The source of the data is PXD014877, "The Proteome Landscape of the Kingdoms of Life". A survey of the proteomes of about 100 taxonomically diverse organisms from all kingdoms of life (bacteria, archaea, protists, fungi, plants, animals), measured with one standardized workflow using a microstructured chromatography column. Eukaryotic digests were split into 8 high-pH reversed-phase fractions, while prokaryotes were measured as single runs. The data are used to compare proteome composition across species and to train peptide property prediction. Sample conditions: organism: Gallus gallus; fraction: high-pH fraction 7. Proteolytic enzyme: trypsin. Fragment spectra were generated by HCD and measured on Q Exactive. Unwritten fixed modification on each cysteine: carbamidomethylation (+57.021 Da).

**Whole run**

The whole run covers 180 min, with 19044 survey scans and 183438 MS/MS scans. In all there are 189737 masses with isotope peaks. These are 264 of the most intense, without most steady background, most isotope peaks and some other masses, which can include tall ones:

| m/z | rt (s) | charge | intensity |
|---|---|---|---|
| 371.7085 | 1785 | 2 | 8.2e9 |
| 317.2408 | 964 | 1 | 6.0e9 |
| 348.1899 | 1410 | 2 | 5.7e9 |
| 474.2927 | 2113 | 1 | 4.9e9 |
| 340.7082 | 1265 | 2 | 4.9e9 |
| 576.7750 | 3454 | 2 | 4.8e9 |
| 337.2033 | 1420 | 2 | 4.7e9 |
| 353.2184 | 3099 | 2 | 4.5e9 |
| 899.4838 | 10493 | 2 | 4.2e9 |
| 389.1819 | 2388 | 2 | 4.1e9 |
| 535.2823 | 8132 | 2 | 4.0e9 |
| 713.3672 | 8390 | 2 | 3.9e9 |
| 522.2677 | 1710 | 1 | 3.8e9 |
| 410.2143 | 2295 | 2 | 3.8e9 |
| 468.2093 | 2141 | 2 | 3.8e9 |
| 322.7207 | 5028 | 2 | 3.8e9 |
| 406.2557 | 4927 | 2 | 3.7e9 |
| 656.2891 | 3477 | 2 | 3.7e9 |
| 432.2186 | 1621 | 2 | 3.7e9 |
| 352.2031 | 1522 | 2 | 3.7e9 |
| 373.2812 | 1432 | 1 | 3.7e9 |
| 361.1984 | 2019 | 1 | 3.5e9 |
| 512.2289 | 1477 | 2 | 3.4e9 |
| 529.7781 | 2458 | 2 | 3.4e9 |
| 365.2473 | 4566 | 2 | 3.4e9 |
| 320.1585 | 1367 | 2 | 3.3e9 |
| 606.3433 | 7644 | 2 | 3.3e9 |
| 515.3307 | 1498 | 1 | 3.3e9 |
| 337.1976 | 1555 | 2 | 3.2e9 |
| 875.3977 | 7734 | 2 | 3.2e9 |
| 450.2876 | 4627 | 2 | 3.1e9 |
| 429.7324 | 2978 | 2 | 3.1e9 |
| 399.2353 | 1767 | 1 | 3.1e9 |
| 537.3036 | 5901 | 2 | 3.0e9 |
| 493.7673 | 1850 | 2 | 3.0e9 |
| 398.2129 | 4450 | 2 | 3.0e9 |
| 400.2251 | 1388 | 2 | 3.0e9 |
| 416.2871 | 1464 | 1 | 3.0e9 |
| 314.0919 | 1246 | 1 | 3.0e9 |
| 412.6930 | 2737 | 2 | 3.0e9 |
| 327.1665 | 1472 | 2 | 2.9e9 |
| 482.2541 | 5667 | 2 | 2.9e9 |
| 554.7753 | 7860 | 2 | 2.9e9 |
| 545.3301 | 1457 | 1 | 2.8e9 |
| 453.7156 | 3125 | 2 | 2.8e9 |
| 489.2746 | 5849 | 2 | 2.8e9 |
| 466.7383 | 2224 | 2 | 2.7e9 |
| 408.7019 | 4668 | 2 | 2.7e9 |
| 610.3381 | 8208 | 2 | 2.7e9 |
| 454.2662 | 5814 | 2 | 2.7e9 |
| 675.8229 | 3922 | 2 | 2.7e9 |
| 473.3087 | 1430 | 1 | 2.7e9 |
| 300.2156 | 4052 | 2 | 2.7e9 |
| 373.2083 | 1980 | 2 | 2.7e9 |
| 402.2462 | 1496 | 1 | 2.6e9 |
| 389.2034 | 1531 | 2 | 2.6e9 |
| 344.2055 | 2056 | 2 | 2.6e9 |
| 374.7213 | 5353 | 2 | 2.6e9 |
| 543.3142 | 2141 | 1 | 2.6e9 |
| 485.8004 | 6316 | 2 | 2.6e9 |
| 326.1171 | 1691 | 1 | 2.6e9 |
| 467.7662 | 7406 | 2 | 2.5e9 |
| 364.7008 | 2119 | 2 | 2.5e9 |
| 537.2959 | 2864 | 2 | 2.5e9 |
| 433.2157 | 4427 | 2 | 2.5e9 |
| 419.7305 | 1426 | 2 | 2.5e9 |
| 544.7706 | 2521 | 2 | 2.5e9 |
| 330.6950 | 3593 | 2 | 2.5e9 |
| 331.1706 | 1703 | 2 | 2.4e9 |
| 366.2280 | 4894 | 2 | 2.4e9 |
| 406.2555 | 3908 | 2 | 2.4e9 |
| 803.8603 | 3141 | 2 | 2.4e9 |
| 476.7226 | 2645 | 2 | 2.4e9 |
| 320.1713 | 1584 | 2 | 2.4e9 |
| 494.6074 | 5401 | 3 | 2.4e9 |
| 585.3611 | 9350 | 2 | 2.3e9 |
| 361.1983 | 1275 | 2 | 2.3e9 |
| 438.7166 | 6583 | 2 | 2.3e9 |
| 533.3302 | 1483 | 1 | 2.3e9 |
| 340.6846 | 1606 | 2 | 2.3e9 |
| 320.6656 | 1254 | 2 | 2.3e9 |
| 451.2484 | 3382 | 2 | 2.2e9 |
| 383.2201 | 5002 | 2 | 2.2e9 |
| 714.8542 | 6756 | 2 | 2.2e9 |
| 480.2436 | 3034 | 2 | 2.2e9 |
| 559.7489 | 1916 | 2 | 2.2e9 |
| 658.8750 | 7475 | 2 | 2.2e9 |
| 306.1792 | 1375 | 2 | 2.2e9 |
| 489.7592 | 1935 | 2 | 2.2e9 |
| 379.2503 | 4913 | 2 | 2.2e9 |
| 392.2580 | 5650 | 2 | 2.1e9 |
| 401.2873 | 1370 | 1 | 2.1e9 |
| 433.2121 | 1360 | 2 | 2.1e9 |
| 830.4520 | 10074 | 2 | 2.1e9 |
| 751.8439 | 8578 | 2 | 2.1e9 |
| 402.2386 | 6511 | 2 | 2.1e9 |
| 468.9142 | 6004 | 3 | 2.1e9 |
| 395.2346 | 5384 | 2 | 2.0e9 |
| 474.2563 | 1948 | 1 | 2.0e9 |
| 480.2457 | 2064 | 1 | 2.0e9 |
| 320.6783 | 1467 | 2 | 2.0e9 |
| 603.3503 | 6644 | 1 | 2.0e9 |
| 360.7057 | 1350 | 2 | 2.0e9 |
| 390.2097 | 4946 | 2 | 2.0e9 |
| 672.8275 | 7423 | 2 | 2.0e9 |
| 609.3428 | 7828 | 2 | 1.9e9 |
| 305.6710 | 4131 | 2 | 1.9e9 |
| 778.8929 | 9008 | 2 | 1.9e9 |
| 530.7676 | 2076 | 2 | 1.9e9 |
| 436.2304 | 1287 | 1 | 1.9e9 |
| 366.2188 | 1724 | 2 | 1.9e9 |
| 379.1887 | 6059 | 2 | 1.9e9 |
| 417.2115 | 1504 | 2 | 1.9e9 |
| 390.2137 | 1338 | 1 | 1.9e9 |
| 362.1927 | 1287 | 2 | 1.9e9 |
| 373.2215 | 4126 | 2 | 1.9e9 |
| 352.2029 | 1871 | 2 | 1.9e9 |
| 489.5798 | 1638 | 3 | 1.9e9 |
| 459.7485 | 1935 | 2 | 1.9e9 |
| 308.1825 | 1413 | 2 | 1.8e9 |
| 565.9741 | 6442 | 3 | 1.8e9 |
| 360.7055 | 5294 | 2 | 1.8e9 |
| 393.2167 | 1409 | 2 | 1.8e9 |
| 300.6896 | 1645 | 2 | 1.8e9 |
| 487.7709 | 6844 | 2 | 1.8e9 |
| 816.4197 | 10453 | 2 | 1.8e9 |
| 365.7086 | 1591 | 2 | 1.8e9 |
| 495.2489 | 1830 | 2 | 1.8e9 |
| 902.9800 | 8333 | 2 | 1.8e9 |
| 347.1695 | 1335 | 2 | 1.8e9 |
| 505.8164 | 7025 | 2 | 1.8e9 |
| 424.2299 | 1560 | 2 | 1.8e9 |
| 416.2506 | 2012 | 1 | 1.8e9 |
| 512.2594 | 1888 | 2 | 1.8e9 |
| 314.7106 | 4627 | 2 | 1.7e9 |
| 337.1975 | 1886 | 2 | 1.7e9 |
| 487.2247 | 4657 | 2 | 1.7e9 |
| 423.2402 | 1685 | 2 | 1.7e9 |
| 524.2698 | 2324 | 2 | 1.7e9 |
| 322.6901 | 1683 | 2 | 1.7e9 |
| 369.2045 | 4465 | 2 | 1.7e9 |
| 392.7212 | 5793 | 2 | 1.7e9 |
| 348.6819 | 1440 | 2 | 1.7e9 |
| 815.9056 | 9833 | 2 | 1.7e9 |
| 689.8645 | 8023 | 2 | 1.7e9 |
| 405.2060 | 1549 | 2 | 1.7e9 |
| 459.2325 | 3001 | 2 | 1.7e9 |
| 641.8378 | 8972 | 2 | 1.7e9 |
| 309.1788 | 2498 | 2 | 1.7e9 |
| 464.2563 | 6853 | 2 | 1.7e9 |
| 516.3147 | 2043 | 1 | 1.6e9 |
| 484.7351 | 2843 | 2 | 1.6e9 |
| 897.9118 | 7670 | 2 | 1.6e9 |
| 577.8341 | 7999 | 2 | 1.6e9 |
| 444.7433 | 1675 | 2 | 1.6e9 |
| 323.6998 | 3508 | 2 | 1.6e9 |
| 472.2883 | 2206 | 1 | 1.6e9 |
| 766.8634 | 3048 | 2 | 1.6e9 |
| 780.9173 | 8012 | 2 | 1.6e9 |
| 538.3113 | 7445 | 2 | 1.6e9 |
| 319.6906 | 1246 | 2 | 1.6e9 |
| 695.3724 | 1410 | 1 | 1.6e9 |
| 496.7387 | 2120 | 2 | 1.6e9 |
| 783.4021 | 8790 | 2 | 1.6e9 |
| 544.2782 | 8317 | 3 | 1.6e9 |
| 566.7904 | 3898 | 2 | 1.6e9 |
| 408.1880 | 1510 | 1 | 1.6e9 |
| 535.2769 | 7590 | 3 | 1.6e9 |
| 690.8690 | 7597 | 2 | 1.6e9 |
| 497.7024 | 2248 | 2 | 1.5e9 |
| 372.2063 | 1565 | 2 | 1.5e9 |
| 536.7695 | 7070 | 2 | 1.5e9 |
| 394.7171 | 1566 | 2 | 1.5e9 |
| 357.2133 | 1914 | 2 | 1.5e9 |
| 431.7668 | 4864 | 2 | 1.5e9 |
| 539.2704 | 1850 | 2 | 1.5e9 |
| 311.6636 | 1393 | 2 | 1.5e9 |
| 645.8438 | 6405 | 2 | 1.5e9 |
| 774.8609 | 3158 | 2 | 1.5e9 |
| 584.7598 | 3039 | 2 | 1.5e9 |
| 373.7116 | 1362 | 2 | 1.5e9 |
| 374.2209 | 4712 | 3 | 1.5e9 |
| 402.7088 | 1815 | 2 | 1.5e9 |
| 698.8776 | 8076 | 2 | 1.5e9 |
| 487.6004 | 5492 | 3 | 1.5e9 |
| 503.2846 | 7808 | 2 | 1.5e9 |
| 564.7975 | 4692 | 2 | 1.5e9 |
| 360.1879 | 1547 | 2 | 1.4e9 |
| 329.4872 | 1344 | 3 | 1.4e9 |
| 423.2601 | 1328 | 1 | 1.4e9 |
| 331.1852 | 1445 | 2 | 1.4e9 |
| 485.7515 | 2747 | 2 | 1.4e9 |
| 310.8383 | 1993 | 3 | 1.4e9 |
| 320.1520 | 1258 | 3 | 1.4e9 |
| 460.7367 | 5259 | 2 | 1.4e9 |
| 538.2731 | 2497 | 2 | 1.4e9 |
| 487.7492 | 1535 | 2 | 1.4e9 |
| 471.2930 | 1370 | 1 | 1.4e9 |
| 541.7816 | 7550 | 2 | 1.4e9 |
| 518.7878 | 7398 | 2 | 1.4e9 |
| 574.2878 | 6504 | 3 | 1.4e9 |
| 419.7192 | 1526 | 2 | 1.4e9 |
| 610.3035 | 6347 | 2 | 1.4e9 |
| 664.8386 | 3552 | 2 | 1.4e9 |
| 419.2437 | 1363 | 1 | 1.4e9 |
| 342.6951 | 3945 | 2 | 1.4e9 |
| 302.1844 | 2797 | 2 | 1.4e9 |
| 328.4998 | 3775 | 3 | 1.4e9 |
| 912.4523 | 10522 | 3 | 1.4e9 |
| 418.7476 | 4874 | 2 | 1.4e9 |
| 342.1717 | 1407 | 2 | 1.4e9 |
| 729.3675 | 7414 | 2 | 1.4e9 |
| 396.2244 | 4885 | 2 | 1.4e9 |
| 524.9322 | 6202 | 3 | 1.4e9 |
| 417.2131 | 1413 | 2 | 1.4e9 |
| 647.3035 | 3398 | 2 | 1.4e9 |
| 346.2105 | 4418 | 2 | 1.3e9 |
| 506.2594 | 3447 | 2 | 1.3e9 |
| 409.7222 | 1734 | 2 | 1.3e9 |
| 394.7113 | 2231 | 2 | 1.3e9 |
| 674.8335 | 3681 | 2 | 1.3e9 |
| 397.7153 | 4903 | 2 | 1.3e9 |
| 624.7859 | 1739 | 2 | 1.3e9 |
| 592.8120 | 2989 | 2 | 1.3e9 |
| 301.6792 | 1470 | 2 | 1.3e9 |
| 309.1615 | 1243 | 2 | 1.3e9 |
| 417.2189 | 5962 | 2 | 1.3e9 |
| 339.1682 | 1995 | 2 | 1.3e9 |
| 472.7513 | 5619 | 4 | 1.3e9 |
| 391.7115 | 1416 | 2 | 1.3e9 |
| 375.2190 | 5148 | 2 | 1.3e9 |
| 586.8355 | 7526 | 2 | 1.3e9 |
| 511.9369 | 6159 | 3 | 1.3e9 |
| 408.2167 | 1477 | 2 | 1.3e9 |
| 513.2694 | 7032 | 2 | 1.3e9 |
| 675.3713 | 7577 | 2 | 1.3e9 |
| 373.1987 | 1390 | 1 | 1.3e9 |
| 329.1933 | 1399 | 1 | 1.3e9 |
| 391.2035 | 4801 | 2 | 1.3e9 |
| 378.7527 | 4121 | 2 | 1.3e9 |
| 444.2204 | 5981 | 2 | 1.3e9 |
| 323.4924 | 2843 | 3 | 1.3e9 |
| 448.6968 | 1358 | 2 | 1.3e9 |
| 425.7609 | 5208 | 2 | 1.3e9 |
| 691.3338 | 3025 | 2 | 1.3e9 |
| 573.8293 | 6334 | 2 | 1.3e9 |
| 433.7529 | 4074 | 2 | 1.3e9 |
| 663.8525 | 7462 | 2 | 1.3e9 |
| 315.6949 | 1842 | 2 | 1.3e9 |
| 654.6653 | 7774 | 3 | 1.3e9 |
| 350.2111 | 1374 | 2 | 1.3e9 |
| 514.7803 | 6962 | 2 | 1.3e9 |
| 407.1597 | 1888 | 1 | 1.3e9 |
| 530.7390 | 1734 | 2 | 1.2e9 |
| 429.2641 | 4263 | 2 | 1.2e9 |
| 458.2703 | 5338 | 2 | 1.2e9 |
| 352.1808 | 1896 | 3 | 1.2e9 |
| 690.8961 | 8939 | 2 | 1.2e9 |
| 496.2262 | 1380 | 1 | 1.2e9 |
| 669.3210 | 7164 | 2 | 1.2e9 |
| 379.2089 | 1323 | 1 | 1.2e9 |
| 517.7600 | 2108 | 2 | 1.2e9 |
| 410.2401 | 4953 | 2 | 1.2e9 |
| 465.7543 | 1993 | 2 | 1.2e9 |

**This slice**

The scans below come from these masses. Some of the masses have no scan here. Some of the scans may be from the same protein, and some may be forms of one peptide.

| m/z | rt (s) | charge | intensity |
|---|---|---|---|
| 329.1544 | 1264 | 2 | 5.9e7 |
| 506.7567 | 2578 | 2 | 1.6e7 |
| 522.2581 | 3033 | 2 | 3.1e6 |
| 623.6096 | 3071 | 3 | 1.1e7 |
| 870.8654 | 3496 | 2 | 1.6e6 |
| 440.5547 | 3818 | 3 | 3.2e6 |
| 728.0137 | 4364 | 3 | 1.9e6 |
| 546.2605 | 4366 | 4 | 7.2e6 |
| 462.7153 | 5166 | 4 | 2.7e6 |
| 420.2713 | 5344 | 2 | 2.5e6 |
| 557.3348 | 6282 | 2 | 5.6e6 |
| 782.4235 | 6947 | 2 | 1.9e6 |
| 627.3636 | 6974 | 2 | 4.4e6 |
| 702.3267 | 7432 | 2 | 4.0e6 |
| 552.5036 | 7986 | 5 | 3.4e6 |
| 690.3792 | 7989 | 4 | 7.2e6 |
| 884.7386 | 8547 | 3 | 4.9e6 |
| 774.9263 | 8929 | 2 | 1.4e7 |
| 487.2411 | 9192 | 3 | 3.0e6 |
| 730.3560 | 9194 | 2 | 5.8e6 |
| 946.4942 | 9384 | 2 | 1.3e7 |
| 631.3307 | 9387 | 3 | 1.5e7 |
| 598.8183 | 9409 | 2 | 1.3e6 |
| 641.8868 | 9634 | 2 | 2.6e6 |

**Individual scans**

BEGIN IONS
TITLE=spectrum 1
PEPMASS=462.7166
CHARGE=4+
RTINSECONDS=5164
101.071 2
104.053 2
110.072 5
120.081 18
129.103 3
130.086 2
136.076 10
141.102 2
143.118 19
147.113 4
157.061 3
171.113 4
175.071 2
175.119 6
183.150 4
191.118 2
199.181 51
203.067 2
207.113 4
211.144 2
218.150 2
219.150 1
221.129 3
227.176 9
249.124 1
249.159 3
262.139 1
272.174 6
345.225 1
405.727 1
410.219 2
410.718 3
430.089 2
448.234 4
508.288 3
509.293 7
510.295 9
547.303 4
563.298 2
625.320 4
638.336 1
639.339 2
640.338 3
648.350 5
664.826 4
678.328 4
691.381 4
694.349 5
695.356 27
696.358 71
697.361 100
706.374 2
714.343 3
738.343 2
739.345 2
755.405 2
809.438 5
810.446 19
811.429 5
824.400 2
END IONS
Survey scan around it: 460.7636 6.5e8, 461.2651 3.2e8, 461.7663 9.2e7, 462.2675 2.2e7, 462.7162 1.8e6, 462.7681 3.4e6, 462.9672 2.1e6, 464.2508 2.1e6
Interpretation: GISDM(+15.99)GFTHMTEIQHK - 0.75 or GISDMGFTHM(+15.99)TEIQHK - 0.10
What each peak is for the first candidate: 147.113 [y1] | 755.405 [y6] | 664.826 [y11^2] | 738.343 [y12^2] | 171.113 [b2] | 129.103 [y1-H2O] | 130.086 [y1-NH3] | 508.288 [y4-NH3] | 143.118 [a2] | 101.071 [imm(Q)] | 104.053 [imm(M)] | 110.072 [imm(H)] | 120.081 [imm(F)]

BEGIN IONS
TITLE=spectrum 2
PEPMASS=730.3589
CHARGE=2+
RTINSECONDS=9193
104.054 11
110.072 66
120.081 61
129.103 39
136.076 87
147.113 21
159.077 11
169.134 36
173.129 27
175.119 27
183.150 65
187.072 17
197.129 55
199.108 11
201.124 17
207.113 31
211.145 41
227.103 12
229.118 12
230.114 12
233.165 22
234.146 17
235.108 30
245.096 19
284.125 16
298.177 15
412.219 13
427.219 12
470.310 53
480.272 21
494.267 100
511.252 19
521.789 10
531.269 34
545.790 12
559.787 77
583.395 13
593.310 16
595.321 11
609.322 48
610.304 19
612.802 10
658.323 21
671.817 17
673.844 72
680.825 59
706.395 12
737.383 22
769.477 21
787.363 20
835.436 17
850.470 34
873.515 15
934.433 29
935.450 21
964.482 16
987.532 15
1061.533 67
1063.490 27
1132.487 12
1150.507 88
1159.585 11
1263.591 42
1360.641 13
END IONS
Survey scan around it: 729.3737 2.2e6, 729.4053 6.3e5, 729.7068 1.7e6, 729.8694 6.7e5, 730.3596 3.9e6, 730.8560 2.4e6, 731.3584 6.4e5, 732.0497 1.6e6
Interpretation: VPLSEFEFSW(+3.99)SK - 0.90
What each peak is: 147.113 [y1] | 234.146 [y2] | 511.252 [y4] | 658.323 [y5] | 787.363 [y6] | 934.433 [y7] | 1150.507 [y9] | 1263.591 [y10] | 1360.641 [y11] | 680.825 [y11^2] | 197.129 [b2] | 129.103 [y1-H2O] | 1132.487 [y9-H2O] | 671.817 [y11-H2O^2] | 169.134 [a2] | 298.177 [internal-PLS] | 427.219 [internal-PLSE] | 120.081 [imm(F)]

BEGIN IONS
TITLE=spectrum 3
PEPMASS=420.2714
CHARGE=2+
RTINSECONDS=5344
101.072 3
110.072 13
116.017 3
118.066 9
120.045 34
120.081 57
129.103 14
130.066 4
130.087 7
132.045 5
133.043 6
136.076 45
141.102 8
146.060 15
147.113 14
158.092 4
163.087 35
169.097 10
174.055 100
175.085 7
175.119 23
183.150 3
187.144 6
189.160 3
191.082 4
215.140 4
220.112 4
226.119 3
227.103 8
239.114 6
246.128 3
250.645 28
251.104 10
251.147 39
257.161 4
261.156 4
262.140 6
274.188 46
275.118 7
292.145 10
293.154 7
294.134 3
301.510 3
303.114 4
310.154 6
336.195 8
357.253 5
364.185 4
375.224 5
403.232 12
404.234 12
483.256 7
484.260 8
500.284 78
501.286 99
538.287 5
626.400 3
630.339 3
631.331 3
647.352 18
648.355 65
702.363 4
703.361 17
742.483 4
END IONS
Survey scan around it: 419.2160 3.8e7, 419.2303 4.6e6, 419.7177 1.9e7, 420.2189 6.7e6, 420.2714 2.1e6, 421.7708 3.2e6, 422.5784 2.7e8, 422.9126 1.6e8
Interpretation: PALLAINK - 0.45 or PIILEVR - 0.15
What each peak is for the first candidate: 147.113 [y1] | 261.156 [y2] | 742.483 [y7] | 169.097 [b2] | 129.103 [y1-H2O] | 130.087 [y1-NH3] | 141.102 [a2]

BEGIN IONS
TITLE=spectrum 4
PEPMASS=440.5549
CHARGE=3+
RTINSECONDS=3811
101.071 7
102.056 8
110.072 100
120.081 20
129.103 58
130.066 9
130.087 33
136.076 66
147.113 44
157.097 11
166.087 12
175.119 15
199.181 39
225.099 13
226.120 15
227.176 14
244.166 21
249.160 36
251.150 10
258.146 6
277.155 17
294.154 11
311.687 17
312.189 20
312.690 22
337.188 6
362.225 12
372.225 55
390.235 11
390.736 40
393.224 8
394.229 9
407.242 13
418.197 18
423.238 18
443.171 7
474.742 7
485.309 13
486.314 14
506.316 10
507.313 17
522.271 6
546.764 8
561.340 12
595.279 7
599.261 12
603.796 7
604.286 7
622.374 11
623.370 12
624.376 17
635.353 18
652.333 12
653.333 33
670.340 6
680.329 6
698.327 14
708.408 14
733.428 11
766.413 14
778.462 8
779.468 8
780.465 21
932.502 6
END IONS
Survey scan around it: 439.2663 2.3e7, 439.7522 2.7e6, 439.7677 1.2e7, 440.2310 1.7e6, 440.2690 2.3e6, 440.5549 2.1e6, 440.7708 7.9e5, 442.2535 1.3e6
Interpretation: INCSHFTTIAR - 0.90
What each peak is: 175.119 [y1] | 561.340 [y5] | 708.408 [y6] | 423.238 [y7^2] | 932.502 [y8] | 546.764 [y9^2] | 603.796 [y10^2] | 595.279 [y10-NH3^2] | 110.072 [imm(H)] | 120.081 [imm(F)]

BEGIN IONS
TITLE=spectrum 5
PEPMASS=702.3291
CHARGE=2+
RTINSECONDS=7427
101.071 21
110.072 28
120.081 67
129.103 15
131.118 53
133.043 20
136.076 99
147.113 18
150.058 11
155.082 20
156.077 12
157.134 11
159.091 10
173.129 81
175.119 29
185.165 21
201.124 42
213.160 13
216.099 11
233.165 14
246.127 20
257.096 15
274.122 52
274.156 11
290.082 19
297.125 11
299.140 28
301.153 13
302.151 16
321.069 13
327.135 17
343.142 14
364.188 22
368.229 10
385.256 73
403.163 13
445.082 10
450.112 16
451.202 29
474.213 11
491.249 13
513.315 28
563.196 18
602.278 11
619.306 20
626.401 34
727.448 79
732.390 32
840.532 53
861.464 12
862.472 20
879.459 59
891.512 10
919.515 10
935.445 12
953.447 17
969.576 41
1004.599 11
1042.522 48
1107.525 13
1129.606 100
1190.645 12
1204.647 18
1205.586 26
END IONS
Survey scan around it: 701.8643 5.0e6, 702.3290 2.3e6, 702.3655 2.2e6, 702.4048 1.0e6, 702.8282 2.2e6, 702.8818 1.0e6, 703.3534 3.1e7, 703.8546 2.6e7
Interpretation: LLDHMQNTPGFM - 0.40
What each peak is: 150.058 [y1] | 297.125 [y2] | 451.202 [y4] | 953.447 [b8] | 1107.525 [b10] | 935.445 [b8-H2O] | 101.071 [imm(Q)] | 110.072 [imm(H)] | 120.081 [imm(F)]

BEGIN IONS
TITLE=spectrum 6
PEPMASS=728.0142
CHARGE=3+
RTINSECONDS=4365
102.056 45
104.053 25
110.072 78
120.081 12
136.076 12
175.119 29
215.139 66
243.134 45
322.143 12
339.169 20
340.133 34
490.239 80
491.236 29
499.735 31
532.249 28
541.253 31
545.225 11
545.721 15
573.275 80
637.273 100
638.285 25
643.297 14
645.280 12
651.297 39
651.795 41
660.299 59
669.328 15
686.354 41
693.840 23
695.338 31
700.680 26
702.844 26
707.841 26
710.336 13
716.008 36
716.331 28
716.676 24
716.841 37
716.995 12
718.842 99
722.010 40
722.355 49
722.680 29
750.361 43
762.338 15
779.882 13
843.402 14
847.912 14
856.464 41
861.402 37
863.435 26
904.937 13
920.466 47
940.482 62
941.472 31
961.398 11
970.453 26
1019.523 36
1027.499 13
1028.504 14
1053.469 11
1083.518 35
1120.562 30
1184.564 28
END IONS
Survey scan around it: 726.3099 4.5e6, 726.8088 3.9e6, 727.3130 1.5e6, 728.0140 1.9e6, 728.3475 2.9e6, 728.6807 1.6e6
Interpretation: ELMNHHVHTYGLIM(+15.99)GGSNR - 0.99
What each peak is: 175.119 [y1] | 490.239 [y5] | 637.273 [y6] | 750.361 [y7] | 863.435 [y8] | 920.466 [y9] | 1083.518 [y10] | 1184.564 [y11] | 847.912 [y15^2] | 904.937 [y16^2] | 970.453 [y17^2] | 243.134 [b2] | 762.338 [b6] | 861.402 [b7] | 499.735 [b8^2] | 660.299 [b11^2] | 716.841 [b12^2] | 573.275 [y6-CH4SO] | 686.354 [y7-CH4SO] | 856.464 [y9-CH4SO] | 1019.523 [y10-CH4SO] | 843.402 [b7-H2O] | 541.253 [b9-H2O^2] | 651.297 [b11-H2O^2] | 651.795 [b11-NH3^2] | 707.841 [b12-H2O^2] | 102.056 [a1] | 215.139 [a2] | 722.010 [parent-H2O^3] | 104.053 [imm(M)] | 110.072 [imm(H)] | 136.076 [imm(Y)]

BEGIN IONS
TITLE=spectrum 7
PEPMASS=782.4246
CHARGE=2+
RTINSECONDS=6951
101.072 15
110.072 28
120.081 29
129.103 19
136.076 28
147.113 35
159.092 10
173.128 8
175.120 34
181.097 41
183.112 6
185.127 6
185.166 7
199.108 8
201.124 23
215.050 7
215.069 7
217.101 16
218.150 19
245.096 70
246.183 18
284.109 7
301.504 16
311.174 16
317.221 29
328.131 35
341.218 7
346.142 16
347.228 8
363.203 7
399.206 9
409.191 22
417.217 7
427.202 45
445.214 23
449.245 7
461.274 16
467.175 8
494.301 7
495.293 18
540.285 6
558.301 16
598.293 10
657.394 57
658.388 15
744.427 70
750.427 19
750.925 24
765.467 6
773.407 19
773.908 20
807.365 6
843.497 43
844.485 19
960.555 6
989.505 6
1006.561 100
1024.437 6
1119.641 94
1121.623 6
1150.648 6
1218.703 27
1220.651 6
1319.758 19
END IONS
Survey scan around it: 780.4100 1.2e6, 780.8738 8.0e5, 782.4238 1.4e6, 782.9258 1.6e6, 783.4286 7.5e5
Interpretation: M(+15.99)PTVIYVSPVNTVK - 0.99
What each peak is: 147.113 [y1] | 246.183 [y2] | 347.228 [y3] | 461.274 [y4] | 657.394 [y6] | 744.427 [y7] | 843.497 [y8] | 1006.561 [y9] | 1119.641 [y10] | 1218.703 [y11] | 1319.758 [y12] | 245.096 [b2] | 346.142 [b3] | 445.214 [b4] | 558.301 [b5] | 129.103 [y1-H2O] | 181.097 [b2-CH4SO] | 328.131 [b3-H2O] | 427.202 [b4-H2O] | 494.301 [b5-CH4SO] | 540.285 [b5-H2O] | 217.101 [a2] | 417.217 [a4] | 750.427 [parent-CH4SO^2] | 773.908 [parent-NH3^2] | 173.128 [internal-TV-CO] | 183.112 [internal-TV-H2O] | 199.108 [internal-PT] | 201.124 [internal-TV] | 311.174 [internal-PVN] | 136.076 [imm(Y)] | 750.925 [parent-CH4SO^2 13C]

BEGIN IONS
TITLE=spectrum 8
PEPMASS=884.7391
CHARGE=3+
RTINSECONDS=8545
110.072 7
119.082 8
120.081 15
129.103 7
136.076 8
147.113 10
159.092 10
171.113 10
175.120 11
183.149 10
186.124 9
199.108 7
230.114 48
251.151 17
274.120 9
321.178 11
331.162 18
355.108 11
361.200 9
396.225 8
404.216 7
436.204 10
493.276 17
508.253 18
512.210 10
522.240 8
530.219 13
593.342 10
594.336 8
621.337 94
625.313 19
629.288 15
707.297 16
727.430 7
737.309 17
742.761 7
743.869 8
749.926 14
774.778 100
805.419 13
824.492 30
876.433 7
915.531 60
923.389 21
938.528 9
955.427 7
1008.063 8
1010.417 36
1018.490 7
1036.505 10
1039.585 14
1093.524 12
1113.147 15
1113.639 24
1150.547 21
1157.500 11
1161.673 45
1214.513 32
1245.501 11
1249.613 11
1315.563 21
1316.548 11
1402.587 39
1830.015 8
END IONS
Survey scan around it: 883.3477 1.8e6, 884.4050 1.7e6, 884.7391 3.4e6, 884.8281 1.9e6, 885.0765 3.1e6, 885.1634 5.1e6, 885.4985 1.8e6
Interpretation: HLQEIPSSGSNVSTGFSWDWDSSK with an M+1 precursor - 0.99
What each peak is: 147.113 [y1] | 321.178 [y3] | 436.204 [y4] | 737.309 [y6] | 923.389 [y7] | 1010.417 [y8] | 1157.500 [y9] | 1214.513 [y10] | 1315.563 [y11] | 1402.587 [y12] | 251.151 [b2] | 508.253 [b4] | 621.337 [b5] | 805.419 [b7] | 1036.505 [b10] | 1150.547 [b11] | 1249.613 [b12] | 625.313 [b12^2] | 129.103 [y1-H2O] | 361.200 [b3-H2O] | 1018.490 [b10-H2O] | 593.342 [a5] | 274.120 [internal-SW] | 530.219 [internal-PSSGSN] | 110.072 [imm(H)] | 120.081 [imm(F)] | 159.092 [imm(W)]

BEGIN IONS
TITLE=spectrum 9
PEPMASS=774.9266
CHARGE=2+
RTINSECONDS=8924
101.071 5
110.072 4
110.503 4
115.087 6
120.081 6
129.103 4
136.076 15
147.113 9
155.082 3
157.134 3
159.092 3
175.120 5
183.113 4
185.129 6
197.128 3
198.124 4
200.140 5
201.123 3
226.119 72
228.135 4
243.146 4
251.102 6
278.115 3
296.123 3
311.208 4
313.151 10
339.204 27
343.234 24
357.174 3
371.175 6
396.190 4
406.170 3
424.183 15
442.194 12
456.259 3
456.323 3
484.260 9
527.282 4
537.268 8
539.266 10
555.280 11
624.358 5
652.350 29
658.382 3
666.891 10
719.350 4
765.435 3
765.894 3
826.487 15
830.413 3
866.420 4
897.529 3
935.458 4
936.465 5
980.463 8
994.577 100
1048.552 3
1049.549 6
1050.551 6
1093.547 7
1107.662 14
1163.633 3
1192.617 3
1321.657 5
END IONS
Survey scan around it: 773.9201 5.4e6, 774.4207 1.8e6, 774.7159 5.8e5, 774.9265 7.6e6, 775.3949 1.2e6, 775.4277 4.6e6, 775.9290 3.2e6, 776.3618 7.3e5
Interpretation: ESPQLPAPCLIPVK - 0.99
What each peak is: 147.113 [y1] | 343.234 [y3] | 456.323 [y4] | 826.487 [y7] | 897.529 [y8] | 994.577 [y9] | 1107.662 [y10] | 666.891 [y12^2] | 442.194 [b4] | 555.280 [b5] | 1093.547 [b10] | 129.103 [y1-H2O] | 658.382 [y12-NH3^2] | 296.123 [b3-H2O] | 424.183 [b4-H2O] | 537.268 [b5-H2O] | 527.282 [a5] | 197.128 [internal-PV] | 198.124 [internal-PQ-CO] | 226.119 [internal-PQ] | 313.151 [internal-SPQ] | 339.204 [internal-PQL] | 371.175 [internal-PCL] | 484.260 [internal-PCLI] | 539.266 [internal-PAPCL] | 652.350 [internal-PAPCLI] | 101.071 [imm(Q)]

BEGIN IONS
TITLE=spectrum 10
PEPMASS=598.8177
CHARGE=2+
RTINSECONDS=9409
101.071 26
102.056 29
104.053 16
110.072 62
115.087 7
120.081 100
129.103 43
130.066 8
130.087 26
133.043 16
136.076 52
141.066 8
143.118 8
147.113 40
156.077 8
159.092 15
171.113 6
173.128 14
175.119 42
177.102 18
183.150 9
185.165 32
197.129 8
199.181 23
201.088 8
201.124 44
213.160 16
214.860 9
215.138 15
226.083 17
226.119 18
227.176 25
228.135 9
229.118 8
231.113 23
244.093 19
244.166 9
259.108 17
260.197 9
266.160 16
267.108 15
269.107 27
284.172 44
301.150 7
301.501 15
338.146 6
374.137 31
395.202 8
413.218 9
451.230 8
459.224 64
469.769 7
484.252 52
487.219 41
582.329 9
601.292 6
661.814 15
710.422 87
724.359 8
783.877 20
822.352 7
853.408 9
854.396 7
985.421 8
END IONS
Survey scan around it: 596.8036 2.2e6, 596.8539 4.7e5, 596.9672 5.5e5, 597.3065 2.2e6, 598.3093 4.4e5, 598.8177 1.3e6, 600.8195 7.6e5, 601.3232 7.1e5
Interpretation: (-17.03)-QFDLLLAEHK - 0.50 or (-17.03)-QFDILLAEHK - 0.50
What each peak is for the first candidate: 147.113 [y1] | 284.172 [y2] | 413.218 [y3] | 484.252 [y4] | 710.422 [y6] | 469.769 [y8^2] | 259.108 [b2] | 374.137 [b3] | 487.219 [b4] | 129.103 [y1-H2O] | 130.087 [y1-NH3] | 266.160 [y2-H2O] | 395.202 [y3-H2O] | 231.113 [a2] | 459.224 [a4] | 338.146 [internal-AEH] | 451.230 [internal-LAEH] | 101.071 [imm(Q)] | 102.056 [imm(E)] | 110.072 [imm(H)] | 120.081 [imm(F)]

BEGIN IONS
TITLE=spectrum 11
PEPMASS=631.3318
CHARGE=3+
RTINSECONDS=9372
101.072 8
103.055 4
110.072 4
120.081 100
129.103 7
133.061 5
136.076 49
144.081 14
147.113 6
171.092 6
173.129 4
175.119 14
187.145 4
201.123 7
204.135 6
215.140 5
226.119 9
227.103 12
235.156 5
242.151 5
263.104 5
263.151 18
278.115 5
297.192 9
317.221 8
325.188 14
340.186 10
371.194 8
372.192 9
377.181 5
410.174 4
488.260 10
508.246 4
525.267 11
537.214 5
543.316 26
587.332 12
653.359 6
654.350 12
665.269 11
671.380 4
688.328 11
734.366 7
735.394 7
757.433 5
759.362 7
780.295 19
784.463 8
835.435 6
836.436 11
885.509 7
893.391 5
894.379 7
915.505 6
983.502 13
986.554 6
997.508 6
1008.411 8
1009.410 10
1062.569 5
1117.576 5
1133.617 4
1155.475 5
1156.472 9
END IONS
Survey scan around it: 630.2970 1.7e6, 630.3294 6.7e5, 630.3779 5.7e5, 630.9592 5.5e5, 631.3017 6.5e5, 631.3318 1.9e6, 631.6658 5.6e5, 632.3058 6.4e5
Interpretation: PEIANYAFTTIQPELGK - 0.99
What each peak is: 147.113 [y1] | 204.135 [y2] | 317.221 [y3] | 543.316 [y5] | 671.380 [y6] | 784.463 [y7] | 885.509 [y8] | 986.554 [y9] | 1133.617 [y10] | 227.103 [b2] | 340.186 [b3] | 525.267 [b5] | 688.328 [b6] | 759.362 [b7] | 129.103 [y1-H2O] | 263.151 [y5-H2O^2] | 653.359 [y6-H2O] | 654.350 [y6-NH3] | 508.246 [b5-NH3] | 187.145 [internal-TI-CO] | 215.140 [internal-TI] | 226.119 [internal-QP] | 242.151 [internal-IQ] | 278.115 [internal-NY] | 101.072 [imm(Q)] | 120.081 [imm(F)] | 136.076 [imm(Y)]

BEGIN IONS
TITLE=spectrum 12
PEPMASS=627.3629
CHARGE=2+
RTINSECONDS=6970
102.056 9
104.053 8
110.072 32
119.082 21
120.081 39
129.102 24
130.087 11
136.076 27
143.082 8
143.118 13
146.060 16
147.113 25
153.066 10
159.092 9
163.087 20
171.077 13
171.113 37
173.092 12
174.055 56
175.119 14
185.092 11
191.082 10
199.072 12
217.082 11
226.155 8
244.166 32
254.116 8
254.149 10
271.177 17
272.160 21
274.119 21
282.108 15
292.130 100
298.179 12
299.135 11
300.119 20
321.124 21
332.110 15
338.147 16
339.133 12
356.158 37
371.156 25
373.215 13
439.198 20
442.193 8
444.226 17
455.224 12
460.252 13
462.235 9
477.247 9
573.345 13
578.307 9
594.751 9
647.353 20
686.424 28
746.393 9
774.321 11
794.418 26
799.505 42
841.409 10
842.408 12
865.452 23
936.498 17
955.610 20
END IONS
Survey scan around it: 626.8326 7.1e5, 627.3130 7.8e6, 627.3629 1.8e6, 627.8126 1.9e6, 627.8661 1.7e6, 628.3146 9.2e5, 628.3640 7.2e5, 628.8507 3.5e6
Interpretation: (+26.02)-NGTGVIILSPTR - 0.75 or (+26.02)-NGTGVLILSPTR - 0.10
What each peak is for the first candidate: 175.119 [y1] | 373.215 [y3] | 460.252 [y4] | 573.345 [y5] | 686.424 [y6] | 799.505 [y7] | 955.610 [y9] | 299.135 [b3] | 356.158 [b4] | 455.224 [b5] | 282.108 [b3-NH3] | 338.147 [b4-H2O] | 339.133 [b4-NH3] | 298.179 [internal-LSP]

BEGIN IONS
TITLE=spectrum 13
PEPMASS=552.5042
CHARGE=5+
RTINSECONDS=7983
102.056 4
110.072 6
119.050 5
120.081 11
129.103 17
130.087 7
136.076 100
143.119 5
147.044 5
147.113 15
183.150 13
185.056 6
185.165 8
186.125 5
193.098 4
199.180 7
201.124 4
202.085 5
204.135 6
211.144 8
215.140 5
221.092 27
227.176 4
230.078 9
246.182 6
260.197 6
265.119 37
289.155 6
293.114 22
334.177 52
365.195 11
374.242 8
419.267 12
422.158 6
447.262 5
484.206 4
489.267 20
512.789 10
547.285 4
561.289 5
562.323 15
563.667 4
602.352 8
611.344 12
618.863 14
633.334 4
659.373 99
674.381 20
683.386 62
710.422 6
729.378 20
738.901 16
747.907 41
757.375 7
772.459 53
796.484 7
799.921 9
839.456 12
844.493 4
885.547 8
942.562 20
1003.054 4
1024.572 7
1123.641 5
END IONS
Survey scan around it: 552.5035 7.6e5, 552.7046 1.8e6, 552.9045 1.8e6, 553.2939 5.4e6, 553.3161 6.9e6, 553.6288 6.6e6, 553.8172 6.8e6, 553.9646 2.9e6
Interpretation: DNPISVKPPVLPSGHHLQIPADAEVK - 0.90
What each peak is: 147.113 [y1] | 246.182 [y2] | 561.289 [y5] | 729.378 [y7] | 365.195 [y7^2] | 799.921 [y15^2] | 1003.054 [y19^2] | 230.078 [b2] | 129.103 [y1-H2O] | 130.087 [y1-NH3] | 202.085 [a2] | 102.056 [imm(E)] | 110.072 [imm(H)]

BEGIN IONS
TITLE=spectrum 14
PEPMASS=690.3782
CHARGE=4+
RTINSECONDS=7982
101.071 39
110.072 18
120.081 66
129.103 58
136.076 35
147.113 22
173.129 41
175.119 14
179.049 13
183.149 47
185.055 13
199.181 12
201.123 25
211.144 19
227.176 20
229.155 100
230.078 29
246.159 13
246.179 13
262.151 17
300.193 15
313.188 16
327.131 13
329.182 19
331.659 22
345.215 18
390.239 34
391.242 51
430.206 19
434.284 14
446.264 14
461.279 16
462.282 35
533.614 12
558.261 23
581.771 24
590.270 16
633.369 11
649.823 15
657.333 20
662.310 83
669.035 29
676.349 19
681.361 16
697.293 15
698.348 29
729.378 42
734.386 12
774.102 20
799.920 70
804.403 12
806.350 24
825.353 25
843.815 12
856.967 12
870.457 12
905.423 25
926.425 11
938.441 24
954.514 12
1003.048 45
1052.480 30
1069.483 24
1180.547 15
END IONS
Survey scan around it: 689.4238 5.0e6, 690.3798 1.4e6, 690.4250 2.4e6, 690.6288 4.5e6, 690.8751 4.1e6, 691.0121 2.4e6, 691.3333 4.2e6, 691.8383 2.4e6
Same neutral mass as scan 13, in a different charge state and at about the same time. The peaks in common include that scan's b2, y1, y2, y7, y15^2 and y19^2.
Interpretation: DNPISVKPPVLPSGHHLQIPADAEVK - 0.90
What each peak is: 147.113 [y1] | 246.179 [y2] | 446.264 [y4] | 729.378 [y7] | 799.920 [y15^2] | 533.614 [y15^3] | 954.514 [y18^2] | 1003.048 [y19^2] | 669.035 [y19^3] | 843.815 [y24^3] | 230.078 [b2] | 327.131 [b3] | 129.103 [y1-H2O] | 229.155 [y2-NH3] | 300.193 [internal-ISV] | 101.071 [imm(Q)] | 110.072 [imm(H)]

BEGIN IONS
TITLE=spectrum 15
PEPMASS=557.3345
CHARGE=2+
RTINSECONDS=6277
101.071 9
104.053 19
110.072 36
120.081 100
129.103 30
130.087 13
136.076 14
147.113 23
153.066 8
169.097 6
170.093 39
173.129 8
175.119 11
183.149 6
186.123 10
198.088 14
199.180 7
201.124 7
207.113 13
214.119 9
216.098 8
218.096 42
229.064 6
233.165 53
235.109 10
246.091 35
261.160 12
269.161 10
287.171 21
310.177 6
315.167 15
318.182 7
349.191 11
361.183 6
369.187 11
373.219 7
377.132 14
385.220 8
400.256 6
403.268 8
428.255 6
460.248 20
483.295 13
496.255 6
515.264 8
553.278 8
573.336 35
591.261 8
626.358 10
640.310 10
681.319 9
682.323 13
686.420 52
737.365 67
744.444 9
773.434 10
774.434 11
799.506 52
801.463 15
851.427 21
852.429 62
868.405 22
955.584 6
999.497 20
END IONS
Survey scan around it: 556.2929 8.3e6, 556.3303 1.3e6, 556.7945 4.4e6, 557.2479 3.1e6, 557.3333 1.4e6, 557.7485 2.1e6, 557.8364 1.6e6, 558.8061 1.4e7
Interpretation: GTGVIILSPTR - 0.85 or GTGVLILSPTR - 0.10
What each peak is for the first candidate: 175.119 [y1] | 373.219 [y3] | 460.248 [y4] | 573.336 [y5] | 287.171 [y5^2] | 686.420 [y6] | 799.506 [y7] | 400.256 [y7^2] | 216.098 [b3] | 315.167 [b4] | 428.255 [b5] | 198.088 [b3-H2O]

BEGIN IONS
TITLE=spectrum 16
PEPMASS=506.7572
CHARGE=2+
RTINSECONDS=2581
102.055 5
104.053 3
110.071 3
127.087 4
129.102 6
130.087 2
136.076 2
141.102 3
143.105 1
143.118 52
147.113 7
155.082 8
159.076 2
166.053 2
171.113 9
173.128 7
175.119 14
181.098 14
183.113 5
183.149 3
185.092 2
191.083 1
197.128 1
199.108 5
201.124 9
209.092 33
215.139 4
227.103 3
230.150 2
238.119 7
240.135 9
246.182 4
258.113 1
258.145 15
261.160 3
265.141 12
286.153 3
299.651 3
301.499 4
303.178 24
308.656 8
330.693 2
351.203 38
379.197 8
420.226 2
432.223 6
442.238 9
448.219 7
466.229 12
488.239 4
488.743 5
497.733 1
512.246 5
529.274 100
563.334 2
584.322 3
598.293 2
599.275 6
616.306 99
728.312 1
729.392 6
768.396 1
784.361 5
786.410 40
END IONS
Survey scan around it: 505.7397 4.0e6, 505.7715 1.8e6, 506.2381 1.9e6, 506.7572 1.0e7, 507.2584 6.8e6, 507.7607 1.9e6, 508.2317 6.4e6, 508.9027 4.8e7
Interpretation: EPGLSPEQR - 0.99
What each peak is: 175.119 [y1] | 303.178 [y2] | 432.223 [y3] | 529.274 [y4] | 265.141 [y4^2] | 616.306 [y5] | 308.656 [y5^2] | 729.392 [y6] | 786.410 [y7] | 442.238 [y8^2] | 227.103 [b2] | 286.153 [y2-NH3] | 512.246 [y4-NH3] | 598.293 [y5-H2O] | 599.275 [y5-NH3] | 299.651 [y5-H2O^2] | 768.396 [y7-H2O] | 209.092 [b2-H2O] | 379.197 [b4-H2O] | 466.229 [b5-H2O] | 102.055 [a1] | 199.108 [a2] | 127.087 [internal-PG-CO] | 143.118 [internal-GL-CO] | 155.082 [internal-PG] | 171.113 [internal-GL] | 173.128 [internal-LS-CO] | 183.113 [internal-LS-H2O] | 185.092 [internal-SP] | 201.124 [internal-LS] | 240.135 [internal-GLS-H2O] | 258.145 [internal-GLS]

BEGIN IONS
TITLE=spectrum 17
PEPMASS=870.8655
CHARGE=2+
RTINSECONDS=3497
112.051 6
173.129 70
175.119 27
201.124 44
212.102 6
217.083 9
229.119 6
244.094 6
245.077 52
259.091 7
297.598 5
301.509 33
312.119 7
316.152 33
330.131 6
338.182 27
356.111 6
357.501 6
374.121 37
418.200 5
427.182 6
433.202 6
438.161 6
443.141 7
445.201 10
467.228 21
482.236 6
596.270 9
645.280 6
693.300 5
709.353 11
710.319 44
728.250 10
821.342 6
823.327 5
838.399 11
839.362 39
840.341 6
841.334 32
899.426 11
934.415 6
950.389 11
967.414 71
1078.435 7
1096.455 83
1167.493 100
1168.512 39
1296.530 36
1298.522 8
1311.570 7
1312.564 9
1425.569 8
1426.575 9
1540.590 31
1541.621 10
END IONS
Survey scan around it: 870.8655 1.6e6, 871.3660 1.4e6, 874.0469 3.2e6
Interpretation: SLDEEAEQENEEYR - 0.99
What each peak is: 175.119 [y1] | 338.182 [y2] | 467.228 [y3] | 596.270 [y4] | 710.319 [y5] | 839.362 [y6] | 967.414 [y7] | 1096.455 [y8] | 1167.493 [y9] | 1296.530 [y10] | 1425.569 [y11] | 1540.590 [y12] | 201.124 [b2] | 316.152 [b3] | 445.201 [b4] | 645.280 [b6] | 821.342 [y6-H2O] | 950.389 [y7-NH3] | 1078.435 [y8-H2O] | 427.182 [b4-H2O] | 173.129 [a2] | 217.083 [internal-DE-CO] | 229.119 [internal-LD] | 244.094 [internal-EN] | 245.077 [internal-DE] | 259.091 [internal-EE] | 312.119 [internal-EEA-H2O] | 330.131 [internal-EEA] | 356.111 [internal-DEE-H2O] | 374.121 [internal-DEE] | 1426.575 [y11 13C]

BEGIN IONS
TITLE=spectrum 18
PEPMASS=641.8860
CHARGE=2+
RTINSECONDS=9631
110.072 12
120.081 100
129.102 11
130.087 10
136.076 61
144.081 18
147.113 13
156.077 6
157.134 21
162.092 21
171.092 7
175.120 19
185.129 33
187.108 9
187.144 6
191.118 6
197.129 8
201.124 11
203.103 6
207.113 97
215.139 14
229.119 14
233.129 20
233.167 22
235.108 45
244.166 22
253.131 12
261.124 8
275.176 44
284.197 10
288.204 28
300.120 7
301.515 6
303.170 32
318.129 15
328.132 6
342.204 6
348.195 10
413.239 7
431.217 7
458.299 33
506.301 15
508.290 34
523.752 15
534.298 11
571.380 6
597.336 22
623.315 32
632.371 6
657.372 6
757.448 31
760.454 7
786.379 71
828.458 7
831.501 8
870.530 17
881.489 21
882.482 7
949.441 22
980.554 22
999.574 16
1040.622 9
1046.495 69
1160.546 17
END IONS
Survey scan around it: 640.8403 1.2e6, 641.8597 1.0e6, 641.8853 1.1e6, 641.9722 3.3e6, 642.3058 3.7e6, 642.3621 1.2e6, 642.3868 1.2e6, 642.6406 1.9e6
Interpretation: ALVELGEIPTLK - 0.99
What each peak is: 147.113 [y1] | 458.299 [y4] | 571.380 [y5] | 757.448 [y7] | 870.530 [y8] | 999.574 [y9] | 185.129 [b2] | 284.197 [b3] | 413.239 [b4] | 129.102 [y1-H2O] | 130.087 [y1-NH3] | 342.204 [y6-NH3^2] | 157.134 [a2]

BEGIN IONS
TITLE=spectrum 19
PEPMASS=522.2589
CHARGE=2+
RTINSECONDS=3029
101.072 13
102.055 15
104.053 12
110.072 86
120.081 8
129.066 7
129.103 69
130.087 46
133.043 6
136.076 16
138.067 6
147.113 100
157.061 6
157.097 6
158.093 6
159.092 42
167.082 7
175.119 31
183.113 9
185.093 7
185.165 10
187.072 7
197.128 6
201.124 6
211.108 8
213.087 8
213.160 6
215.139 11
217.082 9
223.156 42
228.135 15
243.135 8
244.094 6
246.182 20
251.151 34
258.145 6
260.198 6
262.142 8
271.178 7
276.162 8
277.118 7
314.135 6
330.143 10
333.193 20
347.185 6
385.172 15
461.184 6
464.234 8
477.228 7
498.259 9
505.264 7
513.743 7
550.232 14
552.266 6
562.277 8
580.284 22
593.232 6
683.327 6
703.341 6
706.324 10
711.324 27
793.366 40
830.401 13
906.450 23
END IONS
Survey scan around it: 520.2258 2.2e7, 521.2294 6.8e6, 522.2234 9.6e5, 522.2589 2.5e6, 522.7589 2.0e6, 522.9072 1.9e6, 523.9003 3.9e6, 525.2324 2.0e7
Interpretation: HLNSQMWK - 0.99
What each peak is: 147.113 [y1] | 333.193 [y2] | 464.234 [y3] | 793.366 [y6] | 906.450 [y7] | 251.151 [b2] | 580.284 [b5] | 711.324 [b6] | 129.103 [y1-H2O] | 130.087 [y1-NH3] | 347.185 [b3-H2O] | 562.277 [b5-H2O] | 223.156 [a2] | 683.327 [a6] | 513.743 [parent-NH3^2] | 228.135 [internal-LN] | 330.143 [internal-NSQ] | 461.184 [internal-NSQM] | 101.072 [imm(Q)] | 104.053 [imm(M)] | 110.072 [imm(H)] | 159.092 [imm(W)]

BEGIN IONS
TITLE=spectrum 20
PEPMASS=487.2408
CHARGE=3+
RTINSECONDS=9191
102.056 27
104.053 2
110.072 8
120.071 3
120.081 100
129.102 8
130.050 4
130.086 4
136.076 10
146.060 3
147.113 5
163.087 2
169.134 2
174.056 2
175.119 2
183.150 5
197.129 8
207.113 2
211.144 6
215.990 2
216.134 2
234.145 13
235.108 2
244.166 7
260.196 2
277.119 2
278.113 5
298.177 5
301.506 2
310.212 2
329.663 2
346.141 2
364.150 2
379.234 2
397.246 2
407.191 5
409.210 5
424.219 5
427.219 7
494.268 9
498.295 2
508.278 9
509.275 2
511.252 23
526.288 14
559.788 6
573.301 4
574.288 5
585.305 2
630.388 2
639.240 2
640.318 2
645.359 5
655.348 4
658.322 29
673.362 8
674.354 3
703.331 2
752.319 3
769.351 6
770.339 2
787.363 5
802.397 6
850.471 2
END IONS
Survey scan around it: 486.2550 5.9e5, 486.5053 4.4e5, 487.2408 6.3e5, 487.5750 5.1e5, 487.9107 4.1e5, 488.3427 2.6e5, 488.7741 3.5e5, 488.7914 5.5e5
Same neutral mass as scan 2, at another charge and at about the same time. The peaks in common include that scan's b2, y1, y2, y4, y5 and y6.
Interpretation: VPLSEFEFSW(+3.99)SK - 0.90
What each peak is: 147.113 [y1] | 234.145 [y2] | 424.219 [y3] | 511.252 [y4] | 658.322 [y5] | 329.663 [y5^2] | 787.363 [y6] | 197.129 [b2] | 310.212 [b3] | 397.246 [b4] | 526.288 [b5] | 673.362 [b6] | 802.397 [b7] | 129.102 [y1-H2O] | 130.086 [y1-NH3] | 216.134 [y2-H2O] | 407.191 [y3-NH3] | 769.351 [y6-H2O] | 770.339 [y6-NH3] | 379.234 [b4-H2O] | 508.278 [b5-H2O] | 655.348 [b6-H2O] | 169.134 [a2] | 498.295 [a5] | 645.359 [a6] | 183.150 [internal-PL-CO] | 207.113 [internal-FS-CO] | 211.144 [internal-PL] | 235.108 [internal-FS] | 277.119 [internal-EF] | 278.113 [internal-SW(+3.99)] | 298.177 [internal-PLS] | 346.141 [internal-SEF-H2O] | 364.150 [internal-SEF] | 427.219 [internal-PLSE] | 574.288 [internal-PLSEF] | 703.331 [internal-PLSEFE] | 102.056 [imm(E)] | 120.081 [imm(F)]

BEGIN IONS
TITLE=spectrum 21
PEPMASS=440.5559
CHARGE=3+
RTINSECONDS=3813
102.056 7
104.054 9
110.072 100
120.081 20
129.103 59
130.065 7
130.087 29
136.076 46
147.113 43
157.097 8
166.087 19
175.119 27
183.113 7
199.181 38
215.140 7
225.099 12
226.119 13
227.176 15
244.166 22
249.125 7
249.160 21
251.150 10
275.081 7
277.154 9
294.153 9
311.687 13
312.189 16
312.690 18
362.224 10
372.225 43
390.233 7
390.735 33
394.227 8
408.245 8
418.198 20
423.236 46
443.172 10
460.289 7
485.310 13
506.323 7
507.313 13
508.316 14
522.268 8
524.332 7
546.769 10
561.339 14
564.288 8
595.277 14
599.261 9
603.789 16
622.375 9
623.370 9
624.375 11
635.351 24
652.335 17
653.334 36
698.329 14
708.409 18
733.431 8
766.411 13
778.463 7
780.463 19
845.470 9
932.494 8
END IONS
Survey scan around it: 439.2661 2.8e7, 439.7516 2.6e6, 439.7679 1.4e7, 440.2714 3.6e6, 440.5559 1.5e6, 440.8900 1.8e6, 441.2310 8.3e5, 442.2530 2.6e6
Same precursor as scan 4 and at about the same time. Shared peaks include that scan's y1, y5, y6, y7^2, y8, y9^2 and y10^2.
Interpretation: INCSHFTTIAR - 0.99
What each peak is: 175.119 [y1] | 460.289 [y4] | 561.339 [y5] | 708.409 [y6] | 845.470 [y7] | 423.236 [y7^2] | 932.494 [y8] | 546.769 [y9^2] | 603.789 [y10^2] | 595.277 [y10-NH3^2] | 110.072 [imm(H)] | 120.081 [imm(F)]

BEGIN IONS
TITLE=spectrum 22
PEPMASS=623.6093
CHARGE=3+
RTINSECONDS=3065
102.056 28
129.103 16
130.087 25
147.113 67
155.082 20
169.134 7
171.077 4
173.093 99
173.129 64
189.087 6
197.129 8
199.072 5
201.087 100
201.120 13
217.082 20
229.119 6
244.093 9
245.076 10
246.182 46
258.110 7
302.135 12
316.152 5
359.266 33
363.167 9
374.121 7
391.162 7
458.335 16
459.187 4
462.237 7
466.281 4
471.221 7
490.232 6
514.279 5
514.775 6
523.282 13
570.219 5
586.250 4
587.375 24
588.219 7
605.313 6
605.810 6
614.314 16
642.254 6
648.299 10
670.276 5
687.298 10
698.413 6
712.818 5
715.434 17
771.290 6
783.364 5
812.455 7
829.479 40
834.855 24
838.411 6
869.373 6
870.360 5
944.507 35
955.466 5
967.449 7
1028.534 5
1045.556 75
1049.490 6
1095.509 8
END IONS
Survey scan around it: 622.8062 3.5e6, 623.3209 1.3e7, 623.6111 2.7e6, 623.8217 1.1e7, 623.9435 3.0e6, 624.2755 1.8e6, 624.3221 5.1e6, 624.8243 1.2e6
Against scan 17, this peptide measures about 128.09 Da heavier. Shared peaks include scan 17's b2 and b3. Shifted by that mass: that scan's y2 to 466.281 (y3 here), y5 to 838.411 (y6 here), y6 to 967.449 (y7 here), y7 to 1095.509 (y8 here).
Interpretation: SLDEEAEQENEEYRK - 0.99
What each peak is: 147.113 [y1] | 466.281 [y3] | 838.411 [y6] | 967.449 [y7] | 1095.509 [y8] | 648.299 [y10^2] | 712.818 [y11^2] | 834.855 [y13^2] | 201.120 [b2] | 316.152 [b3] | 129.103 [y1-H2O] | 130.087 [y1-NH3] | 173.129 [a2] | 374.121 [internal-DEE] | 102.056 [imm(E)]
Looks chimeric with: AETDNQEVIVK [z=2] - 201.087 [b2] | 246.182 [y2] | 302.135 [b3] | 359.266 [y3] | 458.335 [y4] | 587.375 [y5] | 715.434 [y6] | 829.479 [y7] | 944.507 [y8] | 1045.556 [y9]

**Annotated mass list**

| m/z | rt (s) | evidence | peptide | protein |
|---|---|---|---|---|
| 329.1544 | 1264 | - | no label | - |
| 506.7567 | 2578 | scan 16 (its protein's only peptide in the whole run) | EPGLSPEQR | COA3 (rests on one peptide) |
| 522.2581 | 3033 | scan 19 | HLNSQMWK | ATXN7L1 |
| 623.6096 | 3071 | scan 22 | SLDEEAEQENEEYRK | GTPBP10 |
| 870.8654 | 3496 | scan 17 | SLDEEAEQENEEYR | GTPBP10 |
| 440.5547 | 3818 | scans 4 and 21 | INCSHFTTIAR | SKP2 |
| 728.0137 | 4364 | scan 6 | ELMNHHVHTYGLIM(+15.99)GGSNR | DDX18 |
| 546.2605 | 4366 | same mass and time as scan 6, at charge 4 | ELMNHHVHTYGLIM(+15.99)GGSNR | DDX18 |
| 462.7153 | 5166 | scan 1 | GISDM(+15.99)GFTHMTEIQHK (site uncertain) | DDX18 |
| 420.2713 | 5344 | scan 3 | PALLAINK (only a guess) | GTPBP10, if the peptide is right |
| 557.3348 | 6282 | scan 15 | GTGVIILSPTR | DDX18 (or a close relative) |
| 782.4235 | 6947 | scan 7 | M(+15.99)PTVIYVSPVNTVK | Ligand dependent nuclear receptor interacting factor 1 (A0A8V0ZU65) |
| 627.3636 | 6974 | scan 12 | (+26.02)-NGTGVIILSPTR (I or L uncertain) | DDX18 (or a close relative) |
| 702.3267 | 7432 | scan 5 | LLDHMQNTPGFM (only a guess) | DDX18, if the peptide is right |
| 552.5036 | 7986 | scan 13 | DNPISVKPPVLPSGHHLQIPADAEVK | Ligand dependent nuclear receptor interacting factor 1 (A0A8V0ZU65) |
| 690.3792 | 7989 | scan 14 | DNPISVKPPVLPSGHHLQIPADAEVK | Ligand dependent nuclear receptor interacting factor 1 (A0A8V0ZU65) |
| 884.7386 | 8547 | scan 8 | HLQEIPSSGSNVSTGFSWDWDSSK with an M+1 precursor | SKP2 |
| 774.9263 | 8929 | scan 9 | ESPQLPAPCLIPVK | Ligand dependent nuclear receptor interacting factor 1 (A0A8V0ZU65) |
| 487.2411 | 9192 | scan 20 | VPLSEFEFSW(+3.99)SK | DDX18 |
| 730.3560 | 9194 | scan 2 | VPLSEFEFSW(+3.99)SK | DDX18 |
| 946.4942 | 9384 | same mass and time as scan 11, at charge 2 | PEIANYAFTTIQPELGK | GTPBP10 |
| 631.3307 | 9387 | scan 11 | PEIANYAFTTIQPELGK | GTPBP10 |
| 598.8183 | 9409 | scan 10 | (-17.03)-QFDLLLAEHK (I or L uncertain) | ATXN7L1 |
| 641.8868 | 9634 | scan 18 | ALVELGEIPTLK | SKP2 |

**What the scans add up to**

- Scans 1, 2, 6, 12, 15 and 20: 5 peptides of ATP-dependent RNA helicase (DDX18, A0A8V0ZNU6). These scans cover residues 161-176, 218-229, 241-259 and 524-535 of its 648 residues. 2 of the peptides could also come from a close relative. Scan 5 may belong here too.
- Scans 4, 8, 18 and 21: 3 peptides of S-phase kinase-associated protein 2 (SKP2, F7BEK8). These scans cover residues 109-132, 449-460 and 485-495 of its 520 residues.
- Scans 7, 9, 13 and 14: 3 peptides of Ligand dependent nuclear receptor interacting factor 1 (A0A8V0ZU65). These scans cover residues 173-198, 230-243 and 299-312 of its 778 residues.
- Scans 10 and 19: 2 peptides of Ataxin-7-like protein 1 (ATXN7L1, Q9ULK2, Homo sapiens). These scans cover residues 331-340 and 499-506 of its 861 residues.
- Scans 11, 17 and 22: 3 peptides of GTP-binding protein 10 (GTPBP10, A0A8V0XDK6). These scans cover residues 253-269 and 422-436 of its 452 residues. Scan 3 may belong here too.